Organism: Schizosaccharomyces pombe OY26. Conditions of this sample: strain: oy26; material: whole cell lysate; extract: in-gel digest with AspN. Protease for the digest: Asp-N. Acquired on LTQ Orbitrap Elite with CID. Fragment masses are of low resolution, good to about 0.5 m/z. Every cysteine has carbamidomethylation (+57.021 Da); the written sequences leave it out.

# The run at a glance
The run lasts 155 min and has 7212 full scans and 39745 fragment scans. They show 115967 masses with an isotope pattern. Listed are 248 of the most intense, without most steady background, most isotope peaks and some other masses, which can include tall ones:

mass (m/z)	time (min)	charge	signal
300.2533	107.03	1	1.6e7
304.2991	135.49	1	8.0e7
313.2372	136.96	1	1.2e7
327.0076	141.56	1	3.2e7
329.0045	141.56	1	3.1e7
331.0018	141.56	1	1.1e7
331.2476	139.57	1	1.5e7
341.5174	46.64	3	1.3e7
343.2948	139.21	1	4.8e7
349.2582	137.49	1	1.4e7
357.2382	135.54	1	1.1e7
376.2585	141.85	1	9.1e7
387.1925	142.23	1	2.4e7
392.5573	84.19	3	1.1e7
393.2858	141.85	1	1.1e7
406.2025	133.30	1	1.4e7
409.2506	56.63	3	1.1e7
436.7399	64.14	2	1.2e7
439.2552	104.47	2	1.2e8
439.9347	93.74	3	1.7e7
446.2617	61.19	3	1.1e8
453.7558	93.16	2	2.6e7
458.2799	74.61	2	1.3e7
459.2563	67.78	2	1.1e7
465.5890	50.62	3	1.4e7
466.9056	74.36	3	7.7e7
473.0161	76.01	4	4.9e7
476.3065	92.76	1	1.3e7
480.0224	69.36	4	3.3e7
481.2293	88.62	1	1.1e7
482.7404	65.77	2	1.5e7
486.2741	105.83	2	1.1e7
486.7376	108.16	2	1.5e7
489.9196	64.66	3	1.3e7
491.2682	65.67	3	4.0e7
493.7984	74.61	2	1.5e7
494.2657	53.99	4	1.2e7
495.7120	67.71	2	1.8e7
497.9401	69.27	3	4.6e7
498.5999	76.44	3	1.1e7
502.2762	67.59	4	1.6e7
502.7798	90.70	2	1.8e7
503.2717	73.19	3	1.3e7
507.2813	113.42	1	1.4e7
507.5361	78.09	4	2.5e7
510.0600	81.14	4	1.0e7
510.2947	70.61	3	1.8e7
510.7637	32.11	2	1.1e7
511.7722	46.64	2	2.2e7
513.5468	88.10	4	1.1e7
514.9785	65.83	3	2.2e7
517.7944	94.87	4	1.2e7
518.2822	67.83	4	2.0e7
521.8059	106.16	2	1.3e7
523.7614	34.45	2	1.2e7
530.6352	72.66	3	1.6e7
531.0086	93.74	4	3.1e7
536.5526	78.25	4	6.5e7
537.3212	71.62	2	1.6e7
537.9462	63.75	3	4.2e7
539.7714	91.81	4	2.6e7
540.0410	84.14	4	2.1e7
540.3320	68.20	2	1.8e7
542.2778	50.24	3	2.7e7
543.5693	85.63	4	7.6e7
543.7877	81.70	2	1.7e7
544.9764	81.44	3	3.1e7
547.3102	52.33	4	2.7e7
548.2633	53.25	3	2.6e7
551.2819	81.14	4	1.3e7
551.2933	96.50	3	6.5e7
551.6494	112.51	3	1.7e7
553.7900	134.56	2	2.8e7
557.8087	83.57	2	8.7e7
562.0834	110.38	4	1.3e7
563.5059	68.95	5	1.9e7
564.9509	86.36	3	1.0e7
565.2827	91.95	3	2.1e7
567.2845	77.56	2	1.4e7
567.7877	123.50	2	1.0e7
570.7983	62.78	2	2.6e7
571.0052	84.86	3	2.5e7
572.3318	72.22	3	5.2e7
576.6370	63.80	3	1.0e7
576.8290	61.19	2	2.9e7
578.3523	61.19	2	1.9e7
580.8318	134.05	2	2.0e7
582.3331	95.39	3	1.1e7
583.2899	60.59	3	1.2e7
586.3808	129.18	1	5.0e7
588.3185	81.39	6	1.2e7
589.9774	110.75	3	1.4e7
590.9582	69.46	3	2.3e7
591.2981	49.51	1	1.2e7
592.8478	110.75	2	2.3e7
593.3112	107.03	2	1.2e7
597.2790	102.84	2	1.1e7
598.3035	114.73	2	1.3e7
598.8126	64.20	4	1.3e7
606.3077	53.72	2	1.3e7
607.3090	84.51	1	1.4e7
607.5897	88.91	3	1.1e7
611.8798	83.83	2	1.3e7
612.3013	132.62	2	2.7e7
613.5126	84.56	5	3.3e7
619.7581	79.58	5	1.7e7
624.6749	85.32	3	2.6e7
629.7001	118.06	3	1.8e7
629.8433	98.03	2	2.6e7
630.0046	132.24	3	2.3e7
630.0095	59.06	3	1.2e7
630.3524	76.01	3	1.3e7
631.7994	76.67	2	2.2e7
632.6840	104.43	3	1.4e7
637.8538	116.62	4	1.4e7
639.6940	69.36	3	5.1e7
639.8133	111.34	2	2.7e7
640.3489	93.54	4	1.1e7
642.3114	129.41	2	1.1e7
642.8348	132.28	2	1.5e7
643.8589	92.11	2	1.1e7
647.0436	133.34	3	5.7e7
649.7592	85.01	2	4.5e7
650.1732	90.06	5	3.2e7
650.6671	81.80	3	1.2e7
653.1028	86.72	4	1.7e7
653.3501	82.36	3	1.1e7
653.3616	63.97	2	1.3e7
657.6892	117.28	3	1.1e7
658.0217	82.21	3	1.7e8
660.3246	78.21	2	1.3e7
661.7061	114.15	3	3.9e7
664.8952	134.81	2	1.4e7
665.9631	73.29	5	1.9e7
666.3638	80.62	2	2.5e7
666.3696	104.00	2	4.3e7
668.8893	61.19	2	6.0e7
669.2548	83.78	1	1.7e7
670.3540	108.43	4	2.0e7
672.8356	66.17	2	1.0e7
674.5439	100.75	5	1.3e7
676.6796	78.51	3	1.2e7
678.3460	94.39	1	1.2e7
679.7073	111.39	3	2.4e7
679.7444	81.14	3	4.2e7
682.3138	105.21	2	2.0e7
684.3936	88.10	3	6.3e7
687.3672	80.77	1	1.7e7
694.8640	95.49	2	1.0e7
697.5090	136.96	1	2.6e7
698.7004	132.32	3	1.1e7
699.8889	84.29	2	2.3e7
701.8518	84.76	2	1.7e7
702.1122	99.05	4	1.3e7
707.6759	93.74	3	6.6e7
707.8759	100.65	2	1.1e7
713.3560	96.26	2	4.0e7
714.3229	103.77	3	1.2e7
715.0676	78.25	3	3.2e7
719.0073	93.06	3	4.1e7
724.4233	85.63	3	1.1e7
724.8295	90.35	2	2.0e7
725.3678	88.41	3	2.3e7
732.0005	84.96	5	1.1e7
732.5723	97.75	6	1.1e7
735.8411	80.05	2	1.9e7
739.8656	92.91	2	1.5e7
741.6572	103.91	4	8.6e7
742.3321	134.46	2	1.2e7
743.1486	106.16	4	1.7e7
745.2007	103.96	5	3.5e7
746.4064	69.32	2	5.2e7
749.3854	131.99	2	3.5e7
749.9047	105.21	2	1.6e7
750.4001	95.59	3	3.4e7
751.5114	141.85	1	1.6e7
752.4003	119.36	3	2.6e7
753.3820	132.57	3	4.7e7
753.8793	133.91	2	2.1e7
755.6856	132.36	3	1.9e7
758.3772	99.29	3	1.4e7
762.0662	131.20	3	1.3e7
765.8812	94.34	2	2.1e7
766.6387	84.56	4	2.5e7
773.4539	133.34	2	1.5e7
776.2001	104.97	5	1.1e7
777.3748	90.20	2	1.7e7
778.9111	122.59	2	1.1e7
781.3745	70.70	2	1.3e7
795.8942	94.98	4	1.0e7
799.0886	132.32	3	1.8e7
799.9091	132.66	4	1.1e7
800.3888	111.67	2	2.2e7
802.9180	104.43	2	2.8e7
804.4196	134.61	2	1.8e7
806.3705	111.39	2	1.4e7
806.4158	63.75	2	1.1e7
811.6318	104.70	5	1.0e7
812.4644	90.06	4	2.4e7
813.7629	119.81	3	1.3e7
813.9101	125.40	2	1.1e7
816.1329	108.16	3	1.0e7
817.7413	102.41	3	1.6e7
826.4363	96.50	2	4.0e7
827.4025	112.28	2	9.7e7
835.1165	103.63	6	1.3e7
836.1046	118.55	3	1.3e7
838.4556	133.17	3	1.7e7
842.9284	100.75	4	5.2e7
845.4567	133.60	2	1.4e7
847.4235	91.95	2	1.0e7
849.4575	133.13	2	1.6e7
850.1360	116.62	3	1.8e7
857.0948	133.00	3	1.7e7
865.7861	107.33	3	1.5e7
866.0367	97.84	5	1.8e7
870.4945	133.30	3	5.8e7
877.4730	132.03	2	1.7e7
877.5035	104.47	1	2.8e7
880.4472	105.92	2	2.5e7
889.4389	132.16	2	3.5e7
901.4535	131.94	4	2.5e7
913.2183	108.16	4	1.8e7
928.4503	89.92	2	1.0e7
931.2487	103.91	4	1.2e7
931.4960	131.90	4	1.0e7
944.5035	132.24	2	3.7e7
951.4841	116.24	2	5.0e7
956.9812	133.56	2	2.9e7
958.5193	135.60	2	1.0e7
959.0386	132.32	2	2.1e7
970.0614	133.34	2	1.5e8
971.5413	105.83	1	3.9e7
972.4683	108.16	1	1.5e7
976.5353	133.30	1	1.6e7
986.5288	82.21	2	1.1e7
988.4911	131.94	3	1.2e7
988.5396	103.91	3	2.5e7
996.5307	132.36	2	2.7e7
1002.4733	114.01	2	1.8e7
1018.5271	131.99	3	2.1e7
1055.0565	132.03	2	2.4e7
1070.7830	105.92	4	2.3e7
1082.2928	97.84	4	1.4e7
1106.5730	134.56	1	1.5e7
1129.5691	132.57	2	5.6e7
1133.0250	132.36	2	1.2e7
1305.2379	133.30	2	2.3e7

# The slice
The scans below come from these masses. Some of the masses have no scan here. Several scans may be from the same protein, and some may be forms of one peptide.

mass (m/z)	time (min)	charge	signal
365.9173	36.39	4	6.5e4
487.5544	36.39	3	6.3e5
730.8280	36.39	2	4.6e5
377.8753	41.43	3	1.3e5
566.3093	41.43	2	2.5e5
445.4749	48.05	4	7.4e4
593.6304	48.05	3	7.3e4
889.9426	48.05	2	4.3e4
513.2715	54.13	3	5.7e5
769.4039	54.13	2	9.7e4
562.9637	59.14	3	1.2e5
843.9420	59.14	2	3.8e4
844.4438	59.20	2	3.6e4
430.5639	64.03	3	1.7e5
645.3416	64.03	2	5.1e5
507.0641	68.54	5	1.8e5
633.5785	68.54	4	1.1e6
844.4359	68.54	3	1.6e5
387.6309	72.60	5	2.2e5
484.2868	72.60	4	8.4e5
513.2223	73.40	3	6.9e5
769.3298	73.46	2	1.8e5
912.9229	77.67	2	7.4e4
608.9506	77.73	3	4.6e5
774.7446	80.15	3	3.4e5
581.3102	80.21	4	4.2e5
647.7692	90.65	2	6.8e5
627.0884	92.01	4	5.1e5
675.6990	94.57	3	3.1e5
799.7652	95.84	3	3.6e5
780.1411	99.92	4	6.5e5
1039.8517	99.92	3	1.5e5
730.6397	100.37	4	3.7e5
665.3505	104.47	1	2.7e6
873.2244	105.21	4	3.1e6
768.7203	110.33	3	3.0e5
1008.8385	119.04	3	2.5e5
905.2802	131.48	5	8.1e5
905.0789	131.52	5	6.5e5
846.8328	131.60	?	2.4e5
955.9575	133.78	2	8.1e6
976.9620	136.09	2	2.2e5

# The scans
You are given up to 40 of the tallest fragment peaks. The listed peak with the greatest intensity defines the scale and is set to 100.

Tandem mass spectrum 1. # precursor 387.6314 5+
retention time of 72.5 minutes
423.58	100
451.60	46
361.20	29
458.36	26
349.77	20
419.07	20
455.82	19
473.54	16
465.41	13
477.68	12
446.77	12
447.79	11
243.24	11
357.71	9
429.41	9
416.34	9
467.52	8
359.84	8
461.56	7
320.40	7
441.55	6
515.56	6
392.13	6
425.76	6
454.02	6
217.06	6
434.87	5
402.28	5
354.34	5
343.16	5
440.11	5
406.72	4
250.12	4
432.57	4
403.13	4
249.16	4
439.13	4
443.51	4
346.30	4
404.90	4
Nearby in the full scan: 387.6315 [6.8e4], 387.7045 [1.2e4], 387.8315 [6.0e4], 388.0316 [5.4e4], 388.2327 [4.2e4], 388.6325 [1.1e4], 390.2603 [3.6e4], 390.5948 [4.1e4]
Rank 1: DEFIKRMVAKAKTLKVG
Estimated probability: 0.90
Other contenders: none in contention
Assignments: 217.06 a2, 392.13 b3, 416.34 y4, 458.36 y9++, 473.54 b12+++

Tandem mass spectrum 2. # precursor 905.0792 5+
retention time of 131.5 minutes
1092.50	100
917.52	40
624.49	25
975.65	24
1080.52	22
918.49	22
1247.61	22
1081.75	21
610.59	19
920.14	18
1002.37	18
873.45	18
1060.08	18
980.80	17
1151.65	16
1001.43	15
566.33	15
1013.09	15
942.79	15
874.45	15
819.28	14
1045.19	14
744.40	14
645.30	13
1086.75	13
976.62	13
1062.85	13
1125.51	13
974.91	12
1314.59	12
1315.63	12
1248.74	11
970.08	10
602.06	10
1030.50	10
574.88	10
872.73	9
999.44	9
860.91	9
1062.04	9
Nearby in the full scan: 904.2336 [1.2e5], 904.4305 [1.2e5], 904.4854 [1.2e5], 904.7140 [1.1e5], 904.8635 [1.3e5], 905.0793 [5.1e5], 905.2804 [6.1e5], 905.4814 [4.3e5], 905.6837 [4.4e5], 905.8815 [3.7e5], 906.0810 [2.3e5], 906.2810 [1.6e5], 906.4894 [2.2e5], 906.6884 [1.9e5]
Rank 1: DRPLYVEKFVPFSMEIAVMVVRSLDGKVYAYPTTETIQK as its M+1 isotope
Estimated probability: 0.40
Other contenders: none in contention
Assignments: 574.88 b9++, 624.49 b10++, 645.30 b5, 744.40 b6, 873.45 b7, 917.52 y8, 918.49 y8 13C, 920.14 b15++, 1001.43 b8, 1080.52 y9, 1151.65 y10, 1247.61 b10, 1248.74 b10 13C, 1314.59 y11, 1315.63 y11 13C

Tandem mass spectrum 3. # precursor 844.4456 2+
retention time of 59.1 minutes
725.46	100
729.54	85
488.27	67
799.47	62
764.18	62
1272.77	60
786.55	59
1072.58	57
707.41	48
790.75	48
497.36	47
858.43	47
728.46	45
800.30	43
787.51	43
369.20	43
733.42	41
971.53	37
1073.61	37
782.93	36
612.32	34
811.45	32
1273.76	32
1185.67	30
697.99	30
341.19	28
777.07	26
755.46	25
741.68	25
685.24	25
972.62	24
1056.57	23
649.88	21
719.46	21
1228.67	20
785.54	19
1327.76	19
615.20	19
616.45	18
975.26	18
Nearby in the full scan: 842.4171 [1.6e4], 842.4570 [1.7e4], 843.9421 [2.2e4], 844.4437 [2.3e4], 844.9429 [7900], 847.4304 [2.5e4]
Rank 1: DNGKSITLARGDVQAAA as its M+1 isotope
Estimated probability: 0.99
Other contenders: none in contention
Assignments: 615.20 b6, 719.46 b14-H2O++, 728.46 b14++, 729.54 y15++, 786.55 y16++, 799.47 b16++, 811.45 b8-H2O, 858.43 y9, 971.53 y10, 972.62 y10 13C, 1056.57 b10, 1072.58 y11, 1073.61 y11 13C, 1185.67 y12, 1228.67 b12, 1272.77 y13, 1273.76 y13 13C, 1327.76 b13

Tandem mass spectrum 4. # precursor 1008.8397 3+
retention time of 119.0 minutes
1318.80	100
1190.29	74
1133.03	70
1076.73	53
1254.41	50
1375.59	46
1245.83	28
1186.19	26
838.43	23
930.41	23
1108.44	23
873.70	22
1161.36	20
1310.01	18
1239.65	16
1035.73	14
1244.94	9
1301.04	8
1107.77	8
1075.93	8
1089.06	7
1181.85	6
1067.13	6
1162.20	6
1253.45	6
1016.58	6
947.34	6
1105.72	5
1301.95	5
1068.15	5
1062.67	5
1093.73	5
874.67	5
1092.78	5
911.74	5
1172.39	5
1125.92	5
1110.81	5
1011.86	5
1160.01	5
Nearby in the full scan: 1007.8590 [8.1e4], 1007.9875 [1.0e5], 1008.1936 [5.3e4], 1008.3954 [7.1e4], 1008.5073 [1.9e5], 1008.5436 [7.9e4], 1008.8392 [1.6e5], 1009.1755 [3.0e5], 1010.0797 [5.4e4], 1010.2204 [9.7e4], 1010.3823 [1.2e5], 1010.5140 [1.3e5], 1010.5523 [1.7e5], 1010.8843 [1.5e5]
Rank 1: DCIEQNLEYLASIETLDN[Deamidated]GKSITLARG
Estimated probability: 0.50
Other contenders: DCIEQNLEYLASIETLDNGKSITLARG as its M+1 isotope - 0.35
The 1 Da shift has two readings: isotope or deamidation.
Assignments (first sequence): 873.70 b7, 874.67 b7 13C, 947.34 b16++, 1076.73 y20++, 1133.03 y11, 1190.29 y22++, 1245.83 y12, 1254.41 y23++, 1310.01 y24-H2O++, 1318.80 y24++, 1375.59 y25++

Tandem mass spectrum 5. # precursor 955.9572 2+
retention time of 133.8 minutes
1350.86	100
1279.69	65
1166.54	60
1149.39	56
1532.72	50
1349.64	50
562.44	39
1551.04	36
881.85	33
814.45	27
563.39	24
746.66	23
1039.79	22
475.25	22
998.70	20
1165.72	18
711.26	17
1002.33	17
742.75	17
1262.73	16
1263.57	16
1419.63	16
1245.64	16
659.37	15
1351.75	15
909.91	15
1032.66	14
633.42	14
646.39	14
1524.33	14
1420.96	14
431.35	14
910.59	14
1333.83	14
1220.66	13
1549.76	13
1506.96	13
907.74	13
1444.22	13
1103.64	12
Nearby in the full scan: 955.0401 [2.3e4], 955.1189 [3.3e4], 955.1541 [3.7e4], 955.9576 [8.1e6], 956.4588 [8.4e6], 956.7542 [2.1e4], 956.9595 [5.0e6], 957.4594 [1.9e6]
Rank 1: DCIEQNLEYLASIETL
Estimated probability: 0.90
Other contenders: none in contention
Assignments: 475.25 y4, 562.44 y5, 633.42 y6, 646.39 b5, 746.66 y7, 1002.33 b8, 1165.72 b9, 1349.64 b11, 1419.63 b12-NH3, 1532.72 b13-NH3, 1549.76 b13

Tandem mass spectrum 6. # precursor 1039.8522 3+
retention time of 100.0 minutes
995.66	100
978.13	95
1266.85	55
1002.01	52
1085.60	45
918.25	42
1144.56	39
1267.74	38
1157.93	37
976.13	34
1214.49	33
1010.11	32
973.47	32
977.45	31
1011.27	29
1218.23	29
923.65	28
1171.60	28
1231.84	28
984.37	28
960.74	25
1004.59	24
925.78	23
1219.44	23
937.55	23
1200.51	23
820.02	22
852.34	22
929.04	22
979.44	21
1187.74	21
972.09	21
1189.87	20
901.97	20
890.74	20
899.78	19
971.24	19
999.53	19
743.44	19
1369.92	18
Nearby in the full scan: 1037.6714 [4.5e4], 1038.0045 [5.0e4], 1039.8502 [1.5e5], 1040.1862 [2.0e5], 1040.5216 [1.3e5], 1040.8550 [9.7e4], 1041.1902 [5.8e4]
Rank 1: DAPDQESVEKAGQEFGYPFVLKSKTLAY
Estimated probability: 0.90
Other contenders: none in contention
Assignments: 918.25 b25+++, 923.65 y8, 971.24 b9, 978.13 y26+++, 1004.59 y9-H2O, 1010.11 y18++, 1231.84 y22++, 1266.85 y11, 1267.74 y11 13C

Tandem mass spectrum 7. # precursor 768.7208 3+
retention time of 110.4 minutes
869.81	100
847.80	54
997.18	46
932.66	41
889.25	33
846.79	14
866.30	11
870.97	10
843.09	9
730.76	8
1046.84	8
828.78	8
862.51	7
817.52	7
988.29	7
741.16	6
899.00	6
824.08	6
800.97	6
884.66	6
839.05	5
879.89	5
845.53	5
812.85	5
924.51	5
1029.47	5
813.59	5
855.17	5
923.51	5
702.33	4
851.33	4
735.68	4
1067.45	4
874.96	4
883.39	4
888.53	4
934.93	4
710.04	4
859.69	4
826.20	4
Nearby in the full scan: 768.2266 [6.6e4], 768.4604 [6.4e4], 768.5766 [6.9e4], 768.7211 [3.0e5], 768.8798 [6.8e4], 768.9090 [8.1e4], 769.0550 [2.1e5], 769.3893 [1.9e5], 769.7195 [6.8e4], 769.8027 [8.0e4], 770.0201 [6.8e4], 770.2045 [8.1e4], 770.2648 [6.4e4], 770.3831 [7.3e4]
Rank 1: DPVESPVVGIIMGSDSDLSKMK
Estimated probability: 0.90
Other contenders: none in contention
Assignments: 889.25 y17++, 932.66 y18++, 997.18 y19++, 1067.45 y10

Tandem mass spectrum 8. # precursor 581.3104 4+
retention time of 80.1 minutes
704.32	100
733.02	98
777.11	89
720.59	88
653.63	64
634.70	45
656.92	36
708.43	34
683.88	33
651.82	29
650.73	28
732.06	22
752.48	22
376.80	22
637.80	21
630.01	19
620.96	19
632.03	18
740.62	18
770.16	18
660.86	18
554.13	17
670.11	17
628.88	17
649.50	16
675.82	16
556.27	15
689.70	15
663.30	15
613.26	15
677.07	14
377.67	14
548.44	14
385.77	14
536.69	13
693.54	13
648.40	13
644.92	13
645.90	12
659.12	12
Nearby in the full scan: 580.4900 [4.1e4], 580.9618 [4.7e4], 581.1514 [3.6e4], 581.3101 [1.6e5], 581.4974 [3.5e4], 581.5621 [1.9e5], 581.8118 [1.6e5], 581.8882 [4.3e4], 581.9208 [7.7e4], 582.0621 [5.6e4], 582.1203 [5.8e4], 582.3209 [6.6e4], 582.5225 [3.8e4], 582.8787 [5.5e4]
Rank 1: DGRGNYVVHQPSEIPTAIKALG
Estimated probability: 0.60
Other contenders: none in contention
Assignments: 663.30 b6, 720.59 b13++, 752.48 y8-H2O, 777.11 b14++

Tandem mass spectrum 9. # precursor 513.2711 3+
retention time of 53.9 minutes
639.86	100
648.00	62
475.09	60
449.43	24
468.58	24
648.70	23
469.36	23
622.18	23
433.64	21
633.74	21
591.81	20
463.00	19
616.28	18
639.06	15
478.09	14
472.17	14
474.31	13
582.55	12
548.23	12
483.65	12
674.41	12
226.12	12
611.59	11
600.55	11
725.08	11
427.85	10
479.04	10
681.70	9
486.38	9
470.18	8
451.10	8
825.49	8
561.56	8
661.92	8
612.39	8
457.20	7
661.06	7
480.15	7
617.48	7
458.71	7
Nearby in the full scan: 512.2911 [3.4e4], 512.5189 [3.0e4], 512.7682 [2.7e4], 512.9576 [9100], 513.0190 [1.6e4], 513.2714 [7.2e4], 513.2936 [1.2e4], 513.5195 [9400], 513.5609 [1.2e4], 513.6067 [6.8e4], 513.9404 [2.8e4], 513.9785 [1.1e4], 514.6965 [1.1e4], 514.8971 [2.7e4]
Rank 1: DKLEKVGWKNYSA
Estimated probability: 0.99
Other contenders: none in contention
Assignments: 226.12 b2-H2O, 463.00 y8++, 475.09 y12+++, 486.38 b4, 648.00 y11++, 681.70 b11++, 725.08 b12++, 825.49 y7

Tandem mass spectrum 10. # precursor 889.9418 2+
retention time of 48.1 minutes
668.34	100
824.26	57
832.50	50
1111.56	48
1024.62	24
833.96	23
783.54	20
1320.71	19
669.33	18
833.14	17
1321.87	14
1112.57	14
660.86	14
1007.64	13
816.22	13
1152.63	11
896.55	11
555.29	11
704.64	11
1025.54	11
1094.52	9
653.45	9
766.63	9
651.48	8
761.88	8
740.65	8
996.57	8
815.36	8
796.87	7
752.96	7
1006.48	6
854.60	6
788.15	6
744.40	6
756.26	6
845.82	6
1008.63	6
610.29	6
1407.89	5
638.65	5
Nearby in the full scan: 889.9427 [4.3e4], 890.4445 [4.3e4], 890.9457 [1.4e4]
Rank 1: DAANSPAKQIDGGREHI
Estimated probability: 0.99
Other contenders: none in contention
Assignments: 610.29 b7-NH3, 660.86 y12++, 668.34 y6, 669.33 y6 13C, 704.64 y13++, 761.88 y14++, 783.54 y7, 788.15 y15-H2O++, 796.87 y15++, 824.26 b16++, 832.50 y16++, 896.55 y8, 996.57 b10, 1006.48 y9-H2O, 1024.62 y9, 1025.54 y9 13C, 1094.52 b11-NH3, 1111.56 b11, 1112.57 b11 13C, 1152.63 y10, 1320.71 y12, 1321.87 y12 13C, 1407.89 y13

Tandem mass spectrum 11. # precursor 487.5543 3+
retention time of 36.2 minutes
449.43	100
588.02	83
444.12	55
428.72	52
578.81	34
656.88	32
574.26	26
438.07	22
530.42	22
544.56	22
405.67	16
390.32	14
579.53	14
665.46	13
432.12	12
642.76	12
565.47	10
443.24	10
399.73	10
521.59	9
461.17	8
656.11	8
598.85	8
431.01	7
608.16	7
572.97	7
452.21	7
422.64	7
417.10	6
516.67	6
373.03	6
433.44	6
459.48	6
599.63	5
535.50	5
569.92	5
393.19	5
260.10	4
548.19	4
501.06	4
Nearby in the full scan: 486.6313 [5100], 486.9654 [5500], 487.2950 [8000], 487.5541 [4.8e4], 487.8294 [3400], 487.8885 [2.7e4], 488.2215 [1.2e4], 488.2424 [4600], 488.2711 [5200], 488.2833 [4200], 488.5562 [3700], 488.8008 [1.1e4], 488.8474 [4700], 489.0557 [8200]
Rank 1: DGRRCGNAISSHM
Estimated probability: 0.90
Other contenders: none in contention
Assignments: 399.73 b7-H2O++ or y8-H2O++, 438.07 b12+++, 443.24 y4-H2O or y12-H2O+++, 444.12 b8++, 449.43 y12+++, 461.17 y4, 544.56 b10++, 574.26 y5, 578.81 b11-H2O++, 588.02 b11++

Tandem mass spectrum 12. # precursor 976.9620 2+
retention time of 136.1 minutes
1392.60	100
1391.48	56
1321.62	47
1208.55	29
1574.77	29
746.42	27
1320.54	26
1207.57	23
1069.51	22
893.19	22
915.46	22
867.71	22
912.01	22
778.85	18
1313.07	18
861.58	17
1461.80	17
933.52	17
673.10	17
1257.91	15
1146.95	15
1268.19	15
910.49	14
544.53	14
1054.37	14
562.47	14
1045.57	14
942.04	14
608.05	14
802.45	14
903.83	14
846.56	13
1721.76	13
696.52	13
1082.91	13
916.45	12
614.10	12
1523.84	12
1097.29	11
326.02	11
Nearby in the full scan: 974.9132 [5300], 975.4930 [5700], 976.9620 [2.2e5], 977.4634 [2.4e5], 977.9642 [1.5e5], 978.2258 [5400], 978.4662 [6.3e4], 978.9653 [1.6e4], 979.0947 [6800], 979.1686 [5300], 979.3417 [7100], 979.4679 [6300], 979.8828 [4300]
Rank 1: [Acetyl]-DCIEQNLEYLASIETL
Estimated probability: 0.35
Other contenders: none in contention
Assignments: 562.47 y5, 746.42 y7, 802.45 b6, 915.46 b7, 916.45 b7 13C, 1207.57 b9, 1320.54 b10, 1391.48 b11, 1574.77 b13-NH3

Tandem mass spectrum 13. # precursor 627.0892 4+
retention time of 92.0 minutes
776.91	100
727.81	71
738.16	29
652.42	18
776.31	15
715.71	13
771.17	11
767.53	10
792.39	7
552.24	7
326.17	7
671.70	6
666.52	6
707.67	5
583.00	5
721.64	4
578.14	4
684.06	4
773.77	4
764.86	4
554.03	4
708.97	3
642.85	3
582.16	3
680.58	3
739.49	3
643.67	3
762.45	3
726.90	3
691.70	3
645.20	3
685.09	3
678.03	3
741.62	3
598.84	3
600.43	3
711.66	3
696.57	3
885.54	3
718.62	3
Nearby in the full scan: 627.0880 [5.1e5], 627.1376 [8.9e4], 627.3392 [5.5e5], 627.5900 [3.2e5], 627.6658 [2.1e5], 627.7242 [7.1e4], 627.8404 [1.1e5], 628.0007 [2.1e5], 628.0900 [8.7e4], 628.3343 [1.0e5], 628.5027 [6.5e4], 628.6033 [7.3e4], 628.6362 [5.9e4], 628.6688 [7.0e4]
Rank 1: DKYLQKQHLQVFKIALPEFC
Estimated probability: 0.90
Other contenders: none in contention
Assignments: 326.17 y2, 552.24 y4, 652.42 b16+++, 727.81 b18+++, 776.31 b6, 776.91 b19+++, 885.54 b14++

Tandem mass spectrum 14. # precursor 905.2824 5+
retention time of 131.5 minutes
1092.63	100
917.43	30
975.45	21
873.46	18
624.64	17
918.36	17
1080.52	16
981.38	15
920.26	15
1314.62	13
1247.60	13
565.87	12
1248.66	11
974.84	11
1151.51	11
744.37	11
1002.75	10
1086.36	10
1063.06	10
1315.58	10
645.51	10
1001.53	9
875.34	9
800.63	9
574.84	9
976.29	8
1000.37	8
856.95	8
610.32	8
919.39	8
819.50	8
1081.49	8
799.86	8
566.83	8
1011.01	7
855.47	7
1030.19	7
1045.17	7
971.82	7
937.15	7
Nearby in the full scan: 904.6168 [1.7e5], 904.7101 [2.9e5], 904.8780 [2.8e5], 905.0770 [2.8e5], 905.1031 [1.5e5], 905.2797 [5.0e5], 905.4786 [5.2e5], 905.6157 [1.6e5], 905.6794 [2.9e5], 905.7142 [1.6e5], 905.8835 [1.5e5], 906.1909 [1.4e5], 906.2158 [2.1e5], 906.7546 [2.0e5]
Rank 1: DRPLYVEKFVPFSMEIAVMVVRSLDGKVYAYPTTETIQK as its M+2 isotope
Estimated probability: 0.90
Other contenders: none in contention
Assignments: 574.84 b9++, 624.64 b10++, 744.37 b6, 799.86 y14++, 873.46 b7, 917.43 y8, 918.36 y8 13C, 920.26 b15++, 1001.53 b8, 1080.52 y9, 1081.49 y9 13C, 1151.51 y10, 1247.60 b10, 1248.66 b10 13C, 1314.62 y11, 1315.58 y11 13C

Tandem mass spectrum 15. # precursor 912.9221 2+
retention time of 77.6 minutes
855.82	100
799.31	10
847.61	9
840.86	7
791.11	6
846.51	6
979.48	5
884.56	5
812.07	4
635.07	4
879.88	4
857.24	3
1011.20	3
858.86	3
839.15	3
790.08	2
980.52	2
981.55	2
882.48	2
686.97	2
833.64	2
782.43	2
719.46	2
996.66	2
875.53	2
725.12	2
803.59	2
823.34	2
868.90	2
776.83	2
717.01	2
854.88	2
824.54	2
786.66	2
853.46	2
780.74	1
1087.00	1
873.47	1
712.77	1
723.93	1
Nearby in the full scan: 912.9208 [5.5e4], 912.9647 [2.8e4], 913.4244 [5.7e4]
Rank 1: DSPQECERRYQMLL
Estimated probability: 0.98
Other contenders: none in contention
Assignments: 812.07 y12++, 847.61 b13++, 855.82 y13++, 979.48 y7, 980.52 y7 13C

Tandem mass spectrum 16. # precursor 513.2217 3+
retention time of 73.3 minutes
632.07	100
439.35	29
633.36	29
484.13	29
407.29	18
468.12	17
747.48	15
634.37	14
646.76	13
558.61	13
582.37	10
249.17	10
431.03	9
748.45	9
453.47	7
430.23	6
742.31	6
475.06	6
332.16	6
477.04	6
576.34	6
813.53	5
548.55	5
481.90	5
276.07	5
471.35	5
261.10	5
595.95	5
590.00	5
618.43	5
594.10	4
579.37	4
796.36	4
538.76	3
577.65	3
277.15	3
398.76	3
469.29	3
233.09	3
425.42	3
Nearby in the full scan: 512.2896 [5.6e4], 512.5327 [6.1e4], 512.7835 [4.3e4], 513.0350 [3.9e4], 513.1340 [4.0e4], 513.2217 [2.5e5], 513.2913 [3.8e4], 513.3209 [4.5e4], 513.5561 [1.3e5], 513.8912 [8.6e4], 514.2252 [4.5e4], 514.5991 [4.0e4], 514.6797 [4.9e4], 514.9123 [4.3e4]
Rank 1: DCFRYYGGWADK
Estimated probability: 0.99
Other contenders: none in contention
Assignments: 276.07 b2, 398.76 y7++, 453.47 b6++, 481.90 b7++, 558.61 y9++, 576.34 y5, 579.37 b4, 632.07 y10++, 633.36 y6, 634.37 y6 13C, 742.31 b5, 796.36 y7

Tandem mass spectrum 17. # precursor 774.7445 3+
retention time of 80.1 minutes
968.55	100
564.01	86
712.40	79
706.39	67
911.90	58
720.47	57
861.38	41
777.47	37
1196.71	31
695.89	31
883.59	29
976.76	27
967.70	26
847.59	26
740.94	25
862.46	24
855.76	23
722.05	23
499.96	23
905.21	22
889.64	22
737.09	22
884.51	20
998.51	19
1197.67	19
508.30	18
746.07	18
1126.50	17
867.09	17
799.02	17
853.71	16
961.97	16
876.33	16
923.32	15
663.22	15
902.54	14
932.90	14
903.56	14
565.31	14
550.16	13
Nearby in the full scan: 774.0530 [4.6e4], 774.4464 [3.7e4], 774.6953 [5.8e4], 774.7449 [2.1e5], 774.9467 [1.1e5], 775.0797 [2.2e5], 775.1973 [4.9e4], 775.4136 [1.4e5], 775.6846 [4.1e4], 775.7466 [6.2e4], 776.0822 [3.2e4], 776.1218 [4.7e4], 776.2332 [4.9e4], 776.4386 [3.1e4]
Rank 1: DGRGNYVVHQPSEIPTAIKALG
Estimated probability: 0.99
Other contenders: none in contention
Assignments: 499.96 b9++, 564.01 b10++, 663.22 b6 or y13++, 712.40 b20+++, 720.47 b13++, 861.38 b8, 862.46 b8 13C, 867.09 b16-H2O++, 883.59 y9, 884.51 y9 13C, 902.54 b17-H2O++, 911.90 y17++ or b17++, 998.51 b9, 1126.50 b10, 1196.71 y12, 1197.67 y12 13C

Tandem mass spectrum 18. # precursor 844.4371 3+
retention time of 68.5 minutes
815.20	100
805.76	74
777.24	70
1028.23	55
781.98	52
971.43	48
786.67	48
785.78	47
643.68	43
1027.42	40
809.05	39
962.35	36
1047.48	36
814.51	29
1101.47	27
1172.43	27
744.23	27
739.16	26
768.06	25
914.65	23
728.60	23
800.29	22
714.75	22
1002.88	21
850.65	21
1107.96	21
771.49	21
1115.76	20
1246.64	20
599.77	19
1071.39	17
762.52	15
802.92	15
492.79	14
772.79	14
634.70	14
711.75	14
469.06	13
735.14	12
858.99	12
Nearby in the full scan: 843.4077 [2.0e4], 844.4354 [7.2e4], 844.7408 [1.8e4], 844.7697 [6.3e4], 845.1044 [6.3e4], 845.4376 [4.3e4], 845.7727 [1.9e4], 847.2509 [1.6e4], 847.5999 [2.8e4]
Rank 1: DSVHGGRVKVYSPSTEKLICEVA
Estimated probability: 0.99
Other contenders: none in contention
Assignments: 469.06 b9++, 599.77 b11++, 643.68 b12++, 744.23 y20+++, 777.24 y21+++ or b15-H2O++, 781.98 b21+++, 785.78 b15++, 814.51 y7-H2O, 850.65 b16++, 914.65 b17++, 971.43 b18++, 1027.42 b19++, 1047.48 y19++, 1107.96 b20++, 1115.76 y20++, 1172.43 b21++, 1246.64 y11

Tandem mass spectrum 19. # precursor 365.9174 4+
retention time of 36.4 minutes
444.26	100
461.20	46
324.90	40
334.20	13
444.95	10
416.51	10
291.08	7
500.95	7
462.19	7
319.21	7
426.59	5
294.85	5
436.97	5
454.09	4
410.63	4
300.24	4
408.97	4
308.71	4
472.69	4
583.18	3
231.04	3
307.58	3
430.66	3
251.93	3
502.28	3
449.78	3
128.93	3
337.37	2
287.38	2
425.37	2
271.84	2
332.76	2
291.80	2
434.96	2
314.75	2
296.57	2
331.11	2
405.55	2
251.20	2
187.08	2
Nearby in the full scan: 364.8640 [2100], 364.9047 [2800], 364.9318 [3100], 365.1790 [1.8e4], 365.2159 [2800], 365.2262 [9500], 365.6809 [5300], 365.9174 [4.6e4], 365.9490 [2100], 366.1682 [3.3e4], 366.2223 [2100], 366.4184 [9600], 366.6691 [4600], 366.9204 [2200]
Rank 1: DGRRCGNAISSHM
Estimated probability: 0.99
Other contenders: none in contention
Assignments: 334.20 b9+++, 444.26 b8++, 461.20 y4, 462.19 y4 13C

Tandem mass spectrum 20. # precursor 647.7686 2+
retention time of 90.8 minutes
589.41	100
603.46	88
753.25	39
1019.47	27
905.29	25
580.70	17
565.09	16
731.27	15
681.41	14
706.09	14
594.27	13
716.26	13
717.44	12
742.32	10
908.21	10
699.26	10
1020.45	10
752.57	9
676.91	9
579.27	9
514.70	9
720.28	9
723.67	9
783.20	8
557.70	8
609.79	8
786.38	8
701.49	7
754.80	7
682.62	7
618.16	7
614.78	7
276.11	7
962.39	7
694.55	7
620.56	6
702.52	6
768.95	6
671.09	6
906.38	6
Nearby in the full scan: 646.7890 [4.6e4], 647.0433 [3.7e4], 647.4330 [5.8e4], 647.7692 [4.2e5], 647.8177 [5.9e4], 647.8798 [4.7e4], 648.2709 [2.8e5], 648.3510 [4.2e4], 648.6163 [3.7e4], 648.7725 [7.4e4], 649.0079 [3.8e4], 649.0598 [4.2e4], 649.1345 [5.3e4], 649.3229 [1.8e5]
Rank 1: DCFRYYGGWA
Estimated probability: 0.99
Other contenders: none in contention
Assignments: 579.27 b4, 603.46 b9++, 716.26 y6, 742.32 b5, 905.29 b6, 906.38 b6 13C, 962.39 b7, 1019.47 y8, 1020.45 y8 13C

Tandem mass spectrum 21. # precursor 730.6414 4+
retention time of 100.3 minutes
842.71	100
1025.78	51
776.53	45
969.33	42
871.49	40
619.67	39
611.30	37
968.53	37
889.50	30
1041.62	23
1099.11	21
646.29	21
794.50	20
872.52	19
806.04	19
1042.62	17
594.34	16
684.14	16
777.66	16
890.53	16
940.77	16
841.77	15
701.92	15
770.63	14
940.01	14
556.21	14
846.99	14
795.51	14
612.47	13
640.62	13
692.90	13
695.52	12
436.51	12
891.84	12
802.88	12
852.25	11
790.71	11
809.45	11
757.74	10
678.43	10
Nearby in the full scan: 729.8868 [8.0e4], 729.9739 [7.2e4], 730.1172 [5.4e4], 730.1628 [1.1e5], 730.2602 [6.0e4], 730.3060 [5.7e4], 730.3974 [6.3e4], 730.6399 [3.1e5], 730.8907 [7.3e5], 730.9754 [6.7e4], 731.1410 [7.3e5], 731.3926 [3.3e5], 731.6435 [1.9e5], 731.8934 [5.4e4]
Rank 1: DHVEITVPTGKTYIQPVGLFINNQHV
Estimated probability: 0.90
Other contenders: none in contention
Assignments: 436.51 y7++, 611.30 y5, 612.47 y5 13C, 619.67 y11++, 695.52 b6, 776.53 y21+++ or b7-H2O, 794.50 b7, 871.49 y7, 872.52 y7 13C, 940.01 b17++, 968.53 b18++, 1041.62 y9, 1042.62 y9 13C

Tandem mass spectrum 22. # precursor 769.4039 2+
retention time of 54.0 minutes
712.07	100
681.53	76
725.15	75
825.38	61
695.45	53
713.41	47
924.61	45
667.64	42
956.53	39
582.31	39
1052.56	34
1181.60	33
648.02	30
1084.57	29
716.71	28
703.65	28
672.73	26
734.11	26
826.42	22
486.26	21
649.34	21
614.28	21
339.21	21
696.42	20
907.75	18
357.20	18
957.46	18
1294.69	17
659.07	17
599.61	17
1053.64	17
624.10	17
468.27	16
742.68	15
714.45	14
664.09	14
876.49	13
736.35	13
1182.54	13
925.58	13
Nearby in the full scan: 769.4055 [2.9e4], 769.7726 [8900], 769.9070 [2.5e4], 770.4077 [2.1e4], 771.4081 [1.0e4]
Same neutral mass as scan 9, in a different charge state and at about the same time. Recurring here: that scan's b4, b11++, b12++, y7 and y11++.
Rank 1: DKLEKVGWKNYSA
Estimated probability: 0.99
Other contenders: none in contention
Assignments: 339.21 b3-H2O, 357.20 b3, 468.27 b4-H2O, 486.26 b4, 582.31 y5, 614.28 b5, 648.02 y11++, 681.53 b11++, 695.45 b6-H2O, 712.07 y12++, 713.41 b6, 714.45 b6 13C, 725.15 b12++, 825.38 y7, 826.42 y7 13C, 924.61 y8, 925.58 y8 13C, 956.53 b8, 957.46 b8 13C, 1052.56 y9, 1053.64 y9 13C, 1084.57 b9, 1181.60 y10, 1182.54 y10 13C, 1294.69 y11

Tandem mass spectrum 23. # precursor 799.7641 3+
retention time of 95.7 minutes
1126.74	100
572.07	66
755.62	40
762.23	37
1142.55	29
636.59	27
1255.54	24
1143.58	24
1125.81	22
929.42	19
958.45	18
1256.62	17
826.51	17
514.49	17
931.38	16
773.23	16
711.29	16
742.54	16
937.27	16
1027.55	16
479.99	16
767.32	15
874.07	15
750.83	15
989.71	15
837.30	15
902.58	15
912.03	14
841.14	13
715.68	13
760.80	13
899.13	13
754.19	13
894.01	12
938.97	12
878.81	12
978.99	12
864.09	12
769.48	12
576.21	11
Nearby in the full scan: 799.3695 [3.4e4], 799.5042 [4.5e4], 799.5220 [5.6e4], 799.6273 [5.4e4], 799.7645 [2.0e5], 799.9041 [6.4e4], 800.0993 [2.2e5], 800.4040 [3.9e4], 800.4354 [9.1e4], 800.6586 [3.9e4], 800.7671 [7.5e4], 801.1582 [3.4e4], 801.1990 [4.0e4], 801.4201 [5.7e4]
Rank 1: DALAAVTKSVAVEPSPATLRCIQ
Estimated probability: 0.90
Other contenders: none in contention
Assignments: 514.49 b11++, 572.07 y10++, 576.21 y4, 636.59 y11++, 711.29 b15-H2O++, 902.58 b19-H2O++, 929.42 y17++, 958.45 y8, 978.99 y18++, 989.71 b20++, 1027.55 b11, 1142.55 y10, 1143.58 y10 13C, 1255.54 b13, 1256.62 b13 13C

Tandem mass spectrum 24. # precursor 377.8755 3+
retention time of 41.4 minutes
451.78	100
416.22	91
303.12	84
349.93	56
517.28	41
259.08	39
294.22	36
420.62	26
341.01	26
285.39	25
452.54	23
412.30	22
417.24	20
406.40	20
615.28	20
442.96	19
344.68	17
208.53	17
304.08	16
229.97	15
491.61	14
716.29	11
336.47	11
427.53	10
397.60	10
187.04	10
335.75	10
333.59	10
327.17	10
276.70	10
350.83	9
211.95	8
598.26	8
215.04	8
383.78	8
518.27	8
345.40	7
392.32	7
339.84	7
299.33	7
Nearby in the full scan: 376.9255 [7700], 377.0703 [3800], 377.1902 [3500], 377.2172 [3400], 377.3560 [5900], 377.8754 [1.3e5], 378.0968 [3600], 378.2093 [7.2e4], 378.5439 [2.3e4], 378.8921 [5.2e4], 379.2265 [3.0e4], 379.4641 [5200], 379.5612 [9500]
Rank 1: DNGKSITLARG
Estimated probability: 0.99
Other contenders: none in contention
Assignments: 208.53 b4++ or y4++, 211.95 b2-H2O, 215.04 y2-NH3, 229.97 b2, 259.08 a3 or y5++, 299.33 b6-H2O++, 303.12 y3, 339.84 y10+++, 406.40 b8-H2O++, 416.22 y4, 417.24 y4 13C, 451.78 y9++, 517.28 y5, 518.27 y5 13C, 615.28 b6, 716.29 b7

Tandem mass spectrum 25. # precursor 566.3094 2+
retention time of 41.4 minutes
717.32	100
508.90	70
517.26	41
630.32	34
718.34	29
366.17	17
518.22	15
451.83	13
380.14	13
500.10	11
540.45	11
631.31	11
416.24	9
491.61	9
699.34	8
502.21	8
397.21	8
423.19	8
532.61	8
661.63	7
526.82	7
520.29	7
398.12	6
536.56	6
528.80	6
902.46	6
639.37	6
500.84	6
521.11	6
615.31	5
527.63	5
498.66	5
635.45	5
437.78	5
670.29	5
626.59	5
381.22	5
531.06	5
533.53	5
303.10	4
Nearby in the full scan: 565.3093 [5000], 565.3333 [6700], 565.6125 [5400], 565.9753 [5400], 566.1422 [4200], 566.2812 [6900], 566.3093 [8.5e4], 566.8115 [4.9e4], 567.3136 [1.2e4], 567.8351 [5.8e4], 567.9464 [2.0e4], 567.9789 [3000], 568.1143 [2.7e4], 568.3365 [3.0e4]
Same neutral mass as scan 24, at another charge and at about the same time. Recurring here: scan 24's b6, y3, y4, y5 and y9++.
Rank 1: DNGKSITLARG
Estimated probability: 0.99
Other contenders: none in contention
Assignments: 303.10 y3, 397.21 b4-H2O, 416.24 y4, 423.19 y8++, 451.83 y9++, 502.21 b5, 508.90 y10++, 517.26 y5, 518.22 y5 13C, 615.31 b6, 630.32 y6, 631.31 y6 13C, 699.34 b7-NH3 or y7-H2O, 717.32 y7, 718.34 y7 13C, 902.46 y9

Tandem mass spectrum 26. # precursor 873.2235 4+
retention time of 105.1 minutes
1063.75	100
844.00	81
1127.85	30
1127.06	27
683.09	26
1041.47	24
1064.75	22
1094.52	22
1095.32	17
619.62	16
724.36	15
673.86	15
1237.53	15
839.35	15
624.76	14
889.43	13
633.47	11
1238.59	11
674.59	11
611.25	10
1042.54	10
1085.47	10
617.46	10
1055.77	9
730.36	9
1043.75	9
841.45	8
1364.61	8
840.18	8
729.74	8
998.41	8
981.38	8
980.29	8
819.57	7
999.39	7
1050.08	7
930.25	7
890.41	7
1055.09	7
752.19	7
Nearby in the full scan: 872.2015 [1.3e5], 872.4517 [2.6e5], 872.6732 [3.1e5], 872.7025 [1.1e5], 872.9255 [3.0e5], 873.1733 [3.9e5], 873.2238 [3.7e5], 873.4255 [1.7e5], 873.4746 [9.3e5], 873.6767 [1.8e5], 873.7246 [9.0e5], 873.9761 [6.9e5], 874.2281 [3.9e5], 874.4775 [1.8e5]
Relative to scan 21, the neutral mass is about 570.33 Da heavier. Shared peaks include scan 21's y5, y9 and y11++. Moved by the same mass: that scan's b7 to 1364.61 (b12 here).
Rank 1: [Acetyl]-STKLVDHVEITVPTGKTYIQPVGLFINNQHV
Estimated probability: 0.90
Other contenders: none in contention
Assignments: 611.25 y5, 619.62 y11++, 633.47 b11++, 683.09 b12++, 724.36 y6, 1041.47 y9, 1042.54 y9 13C, 1063.75 y19++, 1127.06 b20++, 1237.53 y11, 1238.59 y11 13C, 1364.61 b12

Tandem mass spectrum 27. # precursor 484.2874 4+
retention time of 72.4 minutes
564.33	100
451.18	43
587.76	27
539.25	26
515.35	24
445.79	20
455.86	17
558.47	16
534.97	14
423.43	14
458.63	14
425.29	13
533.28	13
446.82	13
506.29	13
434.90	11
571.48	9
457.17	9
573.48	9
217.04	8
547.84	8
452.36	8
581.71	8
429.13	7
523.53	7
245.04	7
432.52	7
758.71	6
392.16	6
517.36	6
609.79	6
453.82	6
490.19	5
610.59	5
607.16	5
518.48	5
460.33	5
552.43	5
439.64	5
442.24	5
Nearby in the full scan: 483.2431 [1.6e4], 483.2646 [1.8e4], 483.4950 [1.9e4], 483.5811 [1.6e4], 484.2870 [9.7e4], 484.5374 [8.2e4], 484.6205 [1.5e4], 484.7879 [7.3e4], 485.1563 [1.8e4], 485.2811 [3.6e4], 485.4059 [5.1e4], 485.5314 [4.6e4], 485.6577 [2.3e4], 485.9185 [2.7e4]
Rank 1: DEFIKRMVAKAKTLKVG
Estimated probability: 0.99
Other contenders: none in contention
Assignments: 217.04 a2, 245.04 b2, 392.16 b3, 434.90 y12+++, 458.63 y9++, 515.35 y14+++, 517.36 y5, 564.33 y15+++, 573.48 y11++, 609.79 b10++

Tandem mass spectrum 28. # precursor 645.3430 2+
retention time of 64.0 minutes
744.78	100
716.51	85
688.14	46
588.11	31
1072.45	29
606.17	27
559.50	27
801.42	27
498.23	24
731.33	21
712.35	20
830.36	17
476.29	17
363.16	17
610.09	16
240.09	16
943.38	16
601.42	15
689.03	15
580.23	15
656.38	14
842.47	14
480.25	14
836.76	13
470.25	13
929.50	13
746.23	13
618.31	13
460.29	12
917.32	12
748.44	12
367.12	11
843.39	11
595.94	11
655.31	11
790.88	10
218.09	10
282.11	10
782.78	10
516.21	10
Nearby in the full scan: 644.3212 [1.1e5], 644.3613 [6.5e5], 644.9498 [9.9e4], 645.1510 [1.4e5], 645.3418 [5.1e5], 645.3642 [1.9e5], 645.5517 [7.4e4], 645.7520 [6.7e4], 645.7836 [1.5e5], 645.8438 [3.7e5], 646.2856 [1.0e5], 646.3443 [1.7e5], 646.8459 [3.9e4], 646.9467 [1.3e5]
Rank 1: DNMKEIVLEKA
Estimated probability: 0.99
Other contenders: none in contention
Assignments: 218.09 y2, 460.29 y4, 588.11 y10++, 618.31 b5, 731.33 b6, 801.42 y7, 830.36 b7, 929.50 y8, 943.38 b8, 1072.45 b9

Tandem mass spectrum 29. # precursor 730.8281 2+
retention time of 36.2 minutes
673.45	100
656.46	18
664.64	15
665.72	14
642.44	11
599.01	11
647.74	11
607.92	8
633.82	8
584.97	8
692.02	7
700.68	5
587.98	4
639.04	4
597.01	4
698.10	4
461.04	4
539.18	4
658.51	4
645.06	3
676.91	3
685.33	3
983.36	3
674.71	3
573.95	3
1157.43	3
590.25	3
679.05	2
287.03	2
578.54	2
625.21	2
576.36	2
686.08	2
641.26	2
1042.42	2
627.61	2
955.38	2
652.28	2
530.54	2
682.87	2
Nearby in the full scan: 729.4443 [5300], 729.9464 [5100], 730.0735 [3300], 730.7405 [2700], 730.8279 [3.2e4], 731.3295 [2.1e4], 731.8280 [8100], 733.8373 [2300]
Rank 1: DGRRCGNAISSHM
Estimated probability: 0.99
Other contenders: none in contention
Assignments: 287.03 y2, 461.04 y4, 573.95 y5, 647.74 b12-NH3++ or b12-H2O++, 656.46 b12++, 664.64 y12-H2O++ or y12-NH3++, 673.45 y12++, 983.36 b9-NH3, 1157.43 b11-NH3

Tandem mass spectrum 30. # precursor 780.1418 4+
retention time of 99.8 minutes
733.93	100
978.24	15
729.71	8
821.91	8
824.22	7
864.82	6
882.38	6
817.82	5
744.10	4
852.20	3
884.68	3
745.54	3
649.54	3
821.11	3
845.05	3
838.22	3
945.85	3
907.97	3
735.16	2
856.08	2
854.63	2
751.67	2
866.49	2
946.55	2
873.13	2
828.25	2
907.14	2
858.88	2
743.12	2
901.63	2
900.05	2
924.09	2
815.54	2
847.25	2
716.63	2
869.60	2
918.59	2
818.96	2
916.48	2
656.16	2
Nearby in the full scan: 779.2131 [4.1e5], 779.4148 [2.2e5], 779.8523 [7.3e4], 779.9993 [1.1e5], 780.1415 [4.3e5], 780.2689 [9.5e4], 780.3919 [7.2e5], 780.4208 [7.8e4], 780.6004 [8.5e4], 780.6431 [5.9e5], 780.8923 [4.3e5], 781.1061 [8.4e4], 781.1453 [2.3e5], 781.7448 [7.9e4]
Rank 1: DAPDQESVEKAGQEFGYPFVLKSKTLAY
Estimated probability: 0.99
Other contenders: none in contention
Assignments: 733.93 b14-H2O++, 845.05 b16++, 978.24 y26+++

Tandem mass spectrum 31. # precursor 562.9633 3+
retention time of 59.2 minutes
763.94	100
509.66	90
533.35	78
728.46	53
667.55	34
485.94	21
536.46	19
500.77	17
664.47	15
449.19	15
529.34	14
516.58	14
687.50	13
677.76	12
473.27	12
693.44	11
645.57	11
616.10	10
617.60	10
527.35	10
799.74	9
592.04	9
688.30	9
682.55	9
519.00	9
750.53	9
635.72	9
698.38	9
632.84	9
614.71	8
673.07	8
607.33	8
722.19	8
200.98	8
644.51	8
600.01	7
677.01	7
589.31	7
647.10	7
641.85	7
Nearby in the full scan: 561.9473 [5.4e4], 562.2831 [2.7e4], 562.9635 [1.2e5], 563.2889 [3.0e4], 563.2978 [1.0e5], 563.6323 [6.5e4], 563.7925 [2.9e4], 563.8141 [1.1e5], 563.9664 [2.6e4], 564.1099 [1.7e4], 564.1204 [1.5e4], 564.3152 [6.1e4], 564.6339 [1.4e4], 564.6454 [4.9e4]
Rank 1: DNGKSITLARGDVQAAA
Estimated probability: 0.90
Other contenders: none in contention
Assignments: 509.66 b15+++, 533.35 b16+++, 614.71 b12++, 664.47 b13++, 698.38 b7-H2O, 728.46 b14++, 763.94 b15++, 799.74 b16++

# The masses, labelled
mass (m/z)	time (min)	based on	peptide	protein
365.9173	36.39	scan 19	DGRRCGNAISSHM	SPAC9E9.09c
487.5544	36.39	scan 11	DGRRCGNAISSHM	SPAC9E9.09c
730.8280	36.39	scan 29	DGRRCGNAISSHM	SPAC9E9.09c
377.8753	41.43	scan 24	DNGKSITLARG	SPAC9E9.09c
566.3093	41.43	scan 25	DNGKSITLARG	SPAC9E9.09c
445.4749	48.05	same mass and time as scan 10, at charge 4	DAANSPAKQIDGGREHI	ade6
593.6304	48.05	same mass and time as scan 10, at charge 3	DAANSPAKQIDGGREHI	ade6
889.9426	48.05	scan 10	DAANSPAKQIDGGREHI	ade6
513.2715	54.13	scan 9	DKLEKVGWKNYSA	ade6
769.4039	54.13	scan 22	DKLEKVGWKNYSA	ade6
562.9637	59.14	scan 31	DNGKSITLARGDVQAAA	SPAC9E9.09c
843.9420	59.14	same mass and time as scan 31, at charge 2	DNGKSITLARGDVQAAA	SPAC9E9.09c
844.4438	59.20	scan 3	DNGKSITLARGDVQAAA as its M+1 isotope	SPAC9E9.09c
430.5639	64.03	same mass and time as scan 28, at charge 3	DNMKEIVLEKA	ade6
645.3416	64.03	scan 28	DNMKEIVLEKA	ade6
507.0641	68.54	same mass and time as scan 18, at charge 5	DSVHGGRVKVYSPSTEKLICEVA	SPAC9E9.09c
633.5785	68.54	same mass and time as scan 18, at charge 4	DSVHGGRVKVYSPSTEKLICEVA	SPAC9E9.09c
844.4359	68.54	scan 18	DSVHGGRVKVYSPSTEKLICEVA	SPAC9E9.09c
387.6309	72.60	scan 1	DEFIKRMVAKAKTLKVG	SPAC9E9.09c
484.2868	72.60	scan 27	DEFIKRMVAKAKTLKVG	SPAC9E9.09c
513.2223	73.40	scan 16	DCFRYYGGWADK	SPAC9E9.09c
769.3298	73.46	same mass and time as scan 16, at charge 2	DCFRYYGGWADK	SPAC9E9.09c
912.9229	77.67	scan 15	DSPQECERRYQMLL	ade6
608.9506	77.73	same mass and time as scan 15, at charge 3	DSPQECERRYQMLL	ade6
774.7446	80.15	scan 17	DGRGNYVVHQPSEIPTAIKALG	ade6
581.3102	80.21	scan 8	DGRGNYVVHQPSEIPTAIKALG (uncertain)	ade6, if the peptide is right
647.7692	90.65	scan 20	DCFRYYGGWA	SPAC9E9.09c
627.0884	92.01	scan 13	DKYLQKQHLQVFKIALPEFC	ade6
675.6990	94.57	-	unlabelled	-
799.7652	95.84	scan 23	DALAAVTKSVAVEPSPATLRCIQ	ade6
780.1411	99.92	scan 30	DAPDQESVEKAGQEFGYPFVLKSKTLAY	ade6
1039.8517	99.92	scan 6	DAPDQESVEKAGQEFGYPFVLKSKTLAY	ade6
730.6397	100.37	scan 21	DHVEITVPTGKTYIQPVGLFINNQHV	SPAC9E9.09c
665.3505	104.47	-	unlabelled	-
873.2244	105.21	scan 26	[Acetyl]-STKLVDHVEITVPTGKTYIQPVGLFINNQHV	SPAC9E9.09c
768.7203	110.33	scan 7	DPVESPVVGIIMGSDSDLSKMK	ade6
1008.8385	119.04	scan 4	DCIEQNLEYLASIETLDN[Deamidated]GKSITLARG (uncertain)	SPAC9E9.09c
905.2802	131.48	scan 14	DRPLYVEKFVPFSMEIAVMVVRSLDGKVYAYPTTETIQK as its M+2 isotope	ade6
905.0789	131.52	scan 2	DRPLYVEKFVPFSMEIAVMVVRSLDGKVYAYPTTETIQK as its M+1 isotope (only a guess)	ade6, if the peptide is right
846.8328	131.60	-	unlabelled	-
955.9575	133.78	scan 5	DCIEQNLEYLASIETL	SPAC9E9.09c
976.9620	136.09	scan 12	[Acetyl]-DCIEQNLEYLASIETL (only a guess)	SPAC9E9.09c, if the peptide is right

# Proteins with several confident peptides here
- Scans 1, 3, 4, 5, 11, 16, 18, 19, 20, 21, 24, 25, 26, 27, 29 and 31: 11 peptides of Putative aldehyde dehydrogenase-like protein C9E9.09c (SPAC9E9.09c, O14293). These scans cover residues 2-55, 96-140, 226-238 and 318-334 of its 503 residues. Scan 12 may belong here too.
- Scans 6, 7, 9, 10, 13, 14, 15, 17, 22, 23, 28 and 30: 10 peptides of Phosphoribosylaminoimidazole carboxylase (ade6, P15567). These scans cover residues 34-50, 80-211, 364-377, 381-402 and 529-552 of its 552 residues. Scans 2 and 8 may belong here too.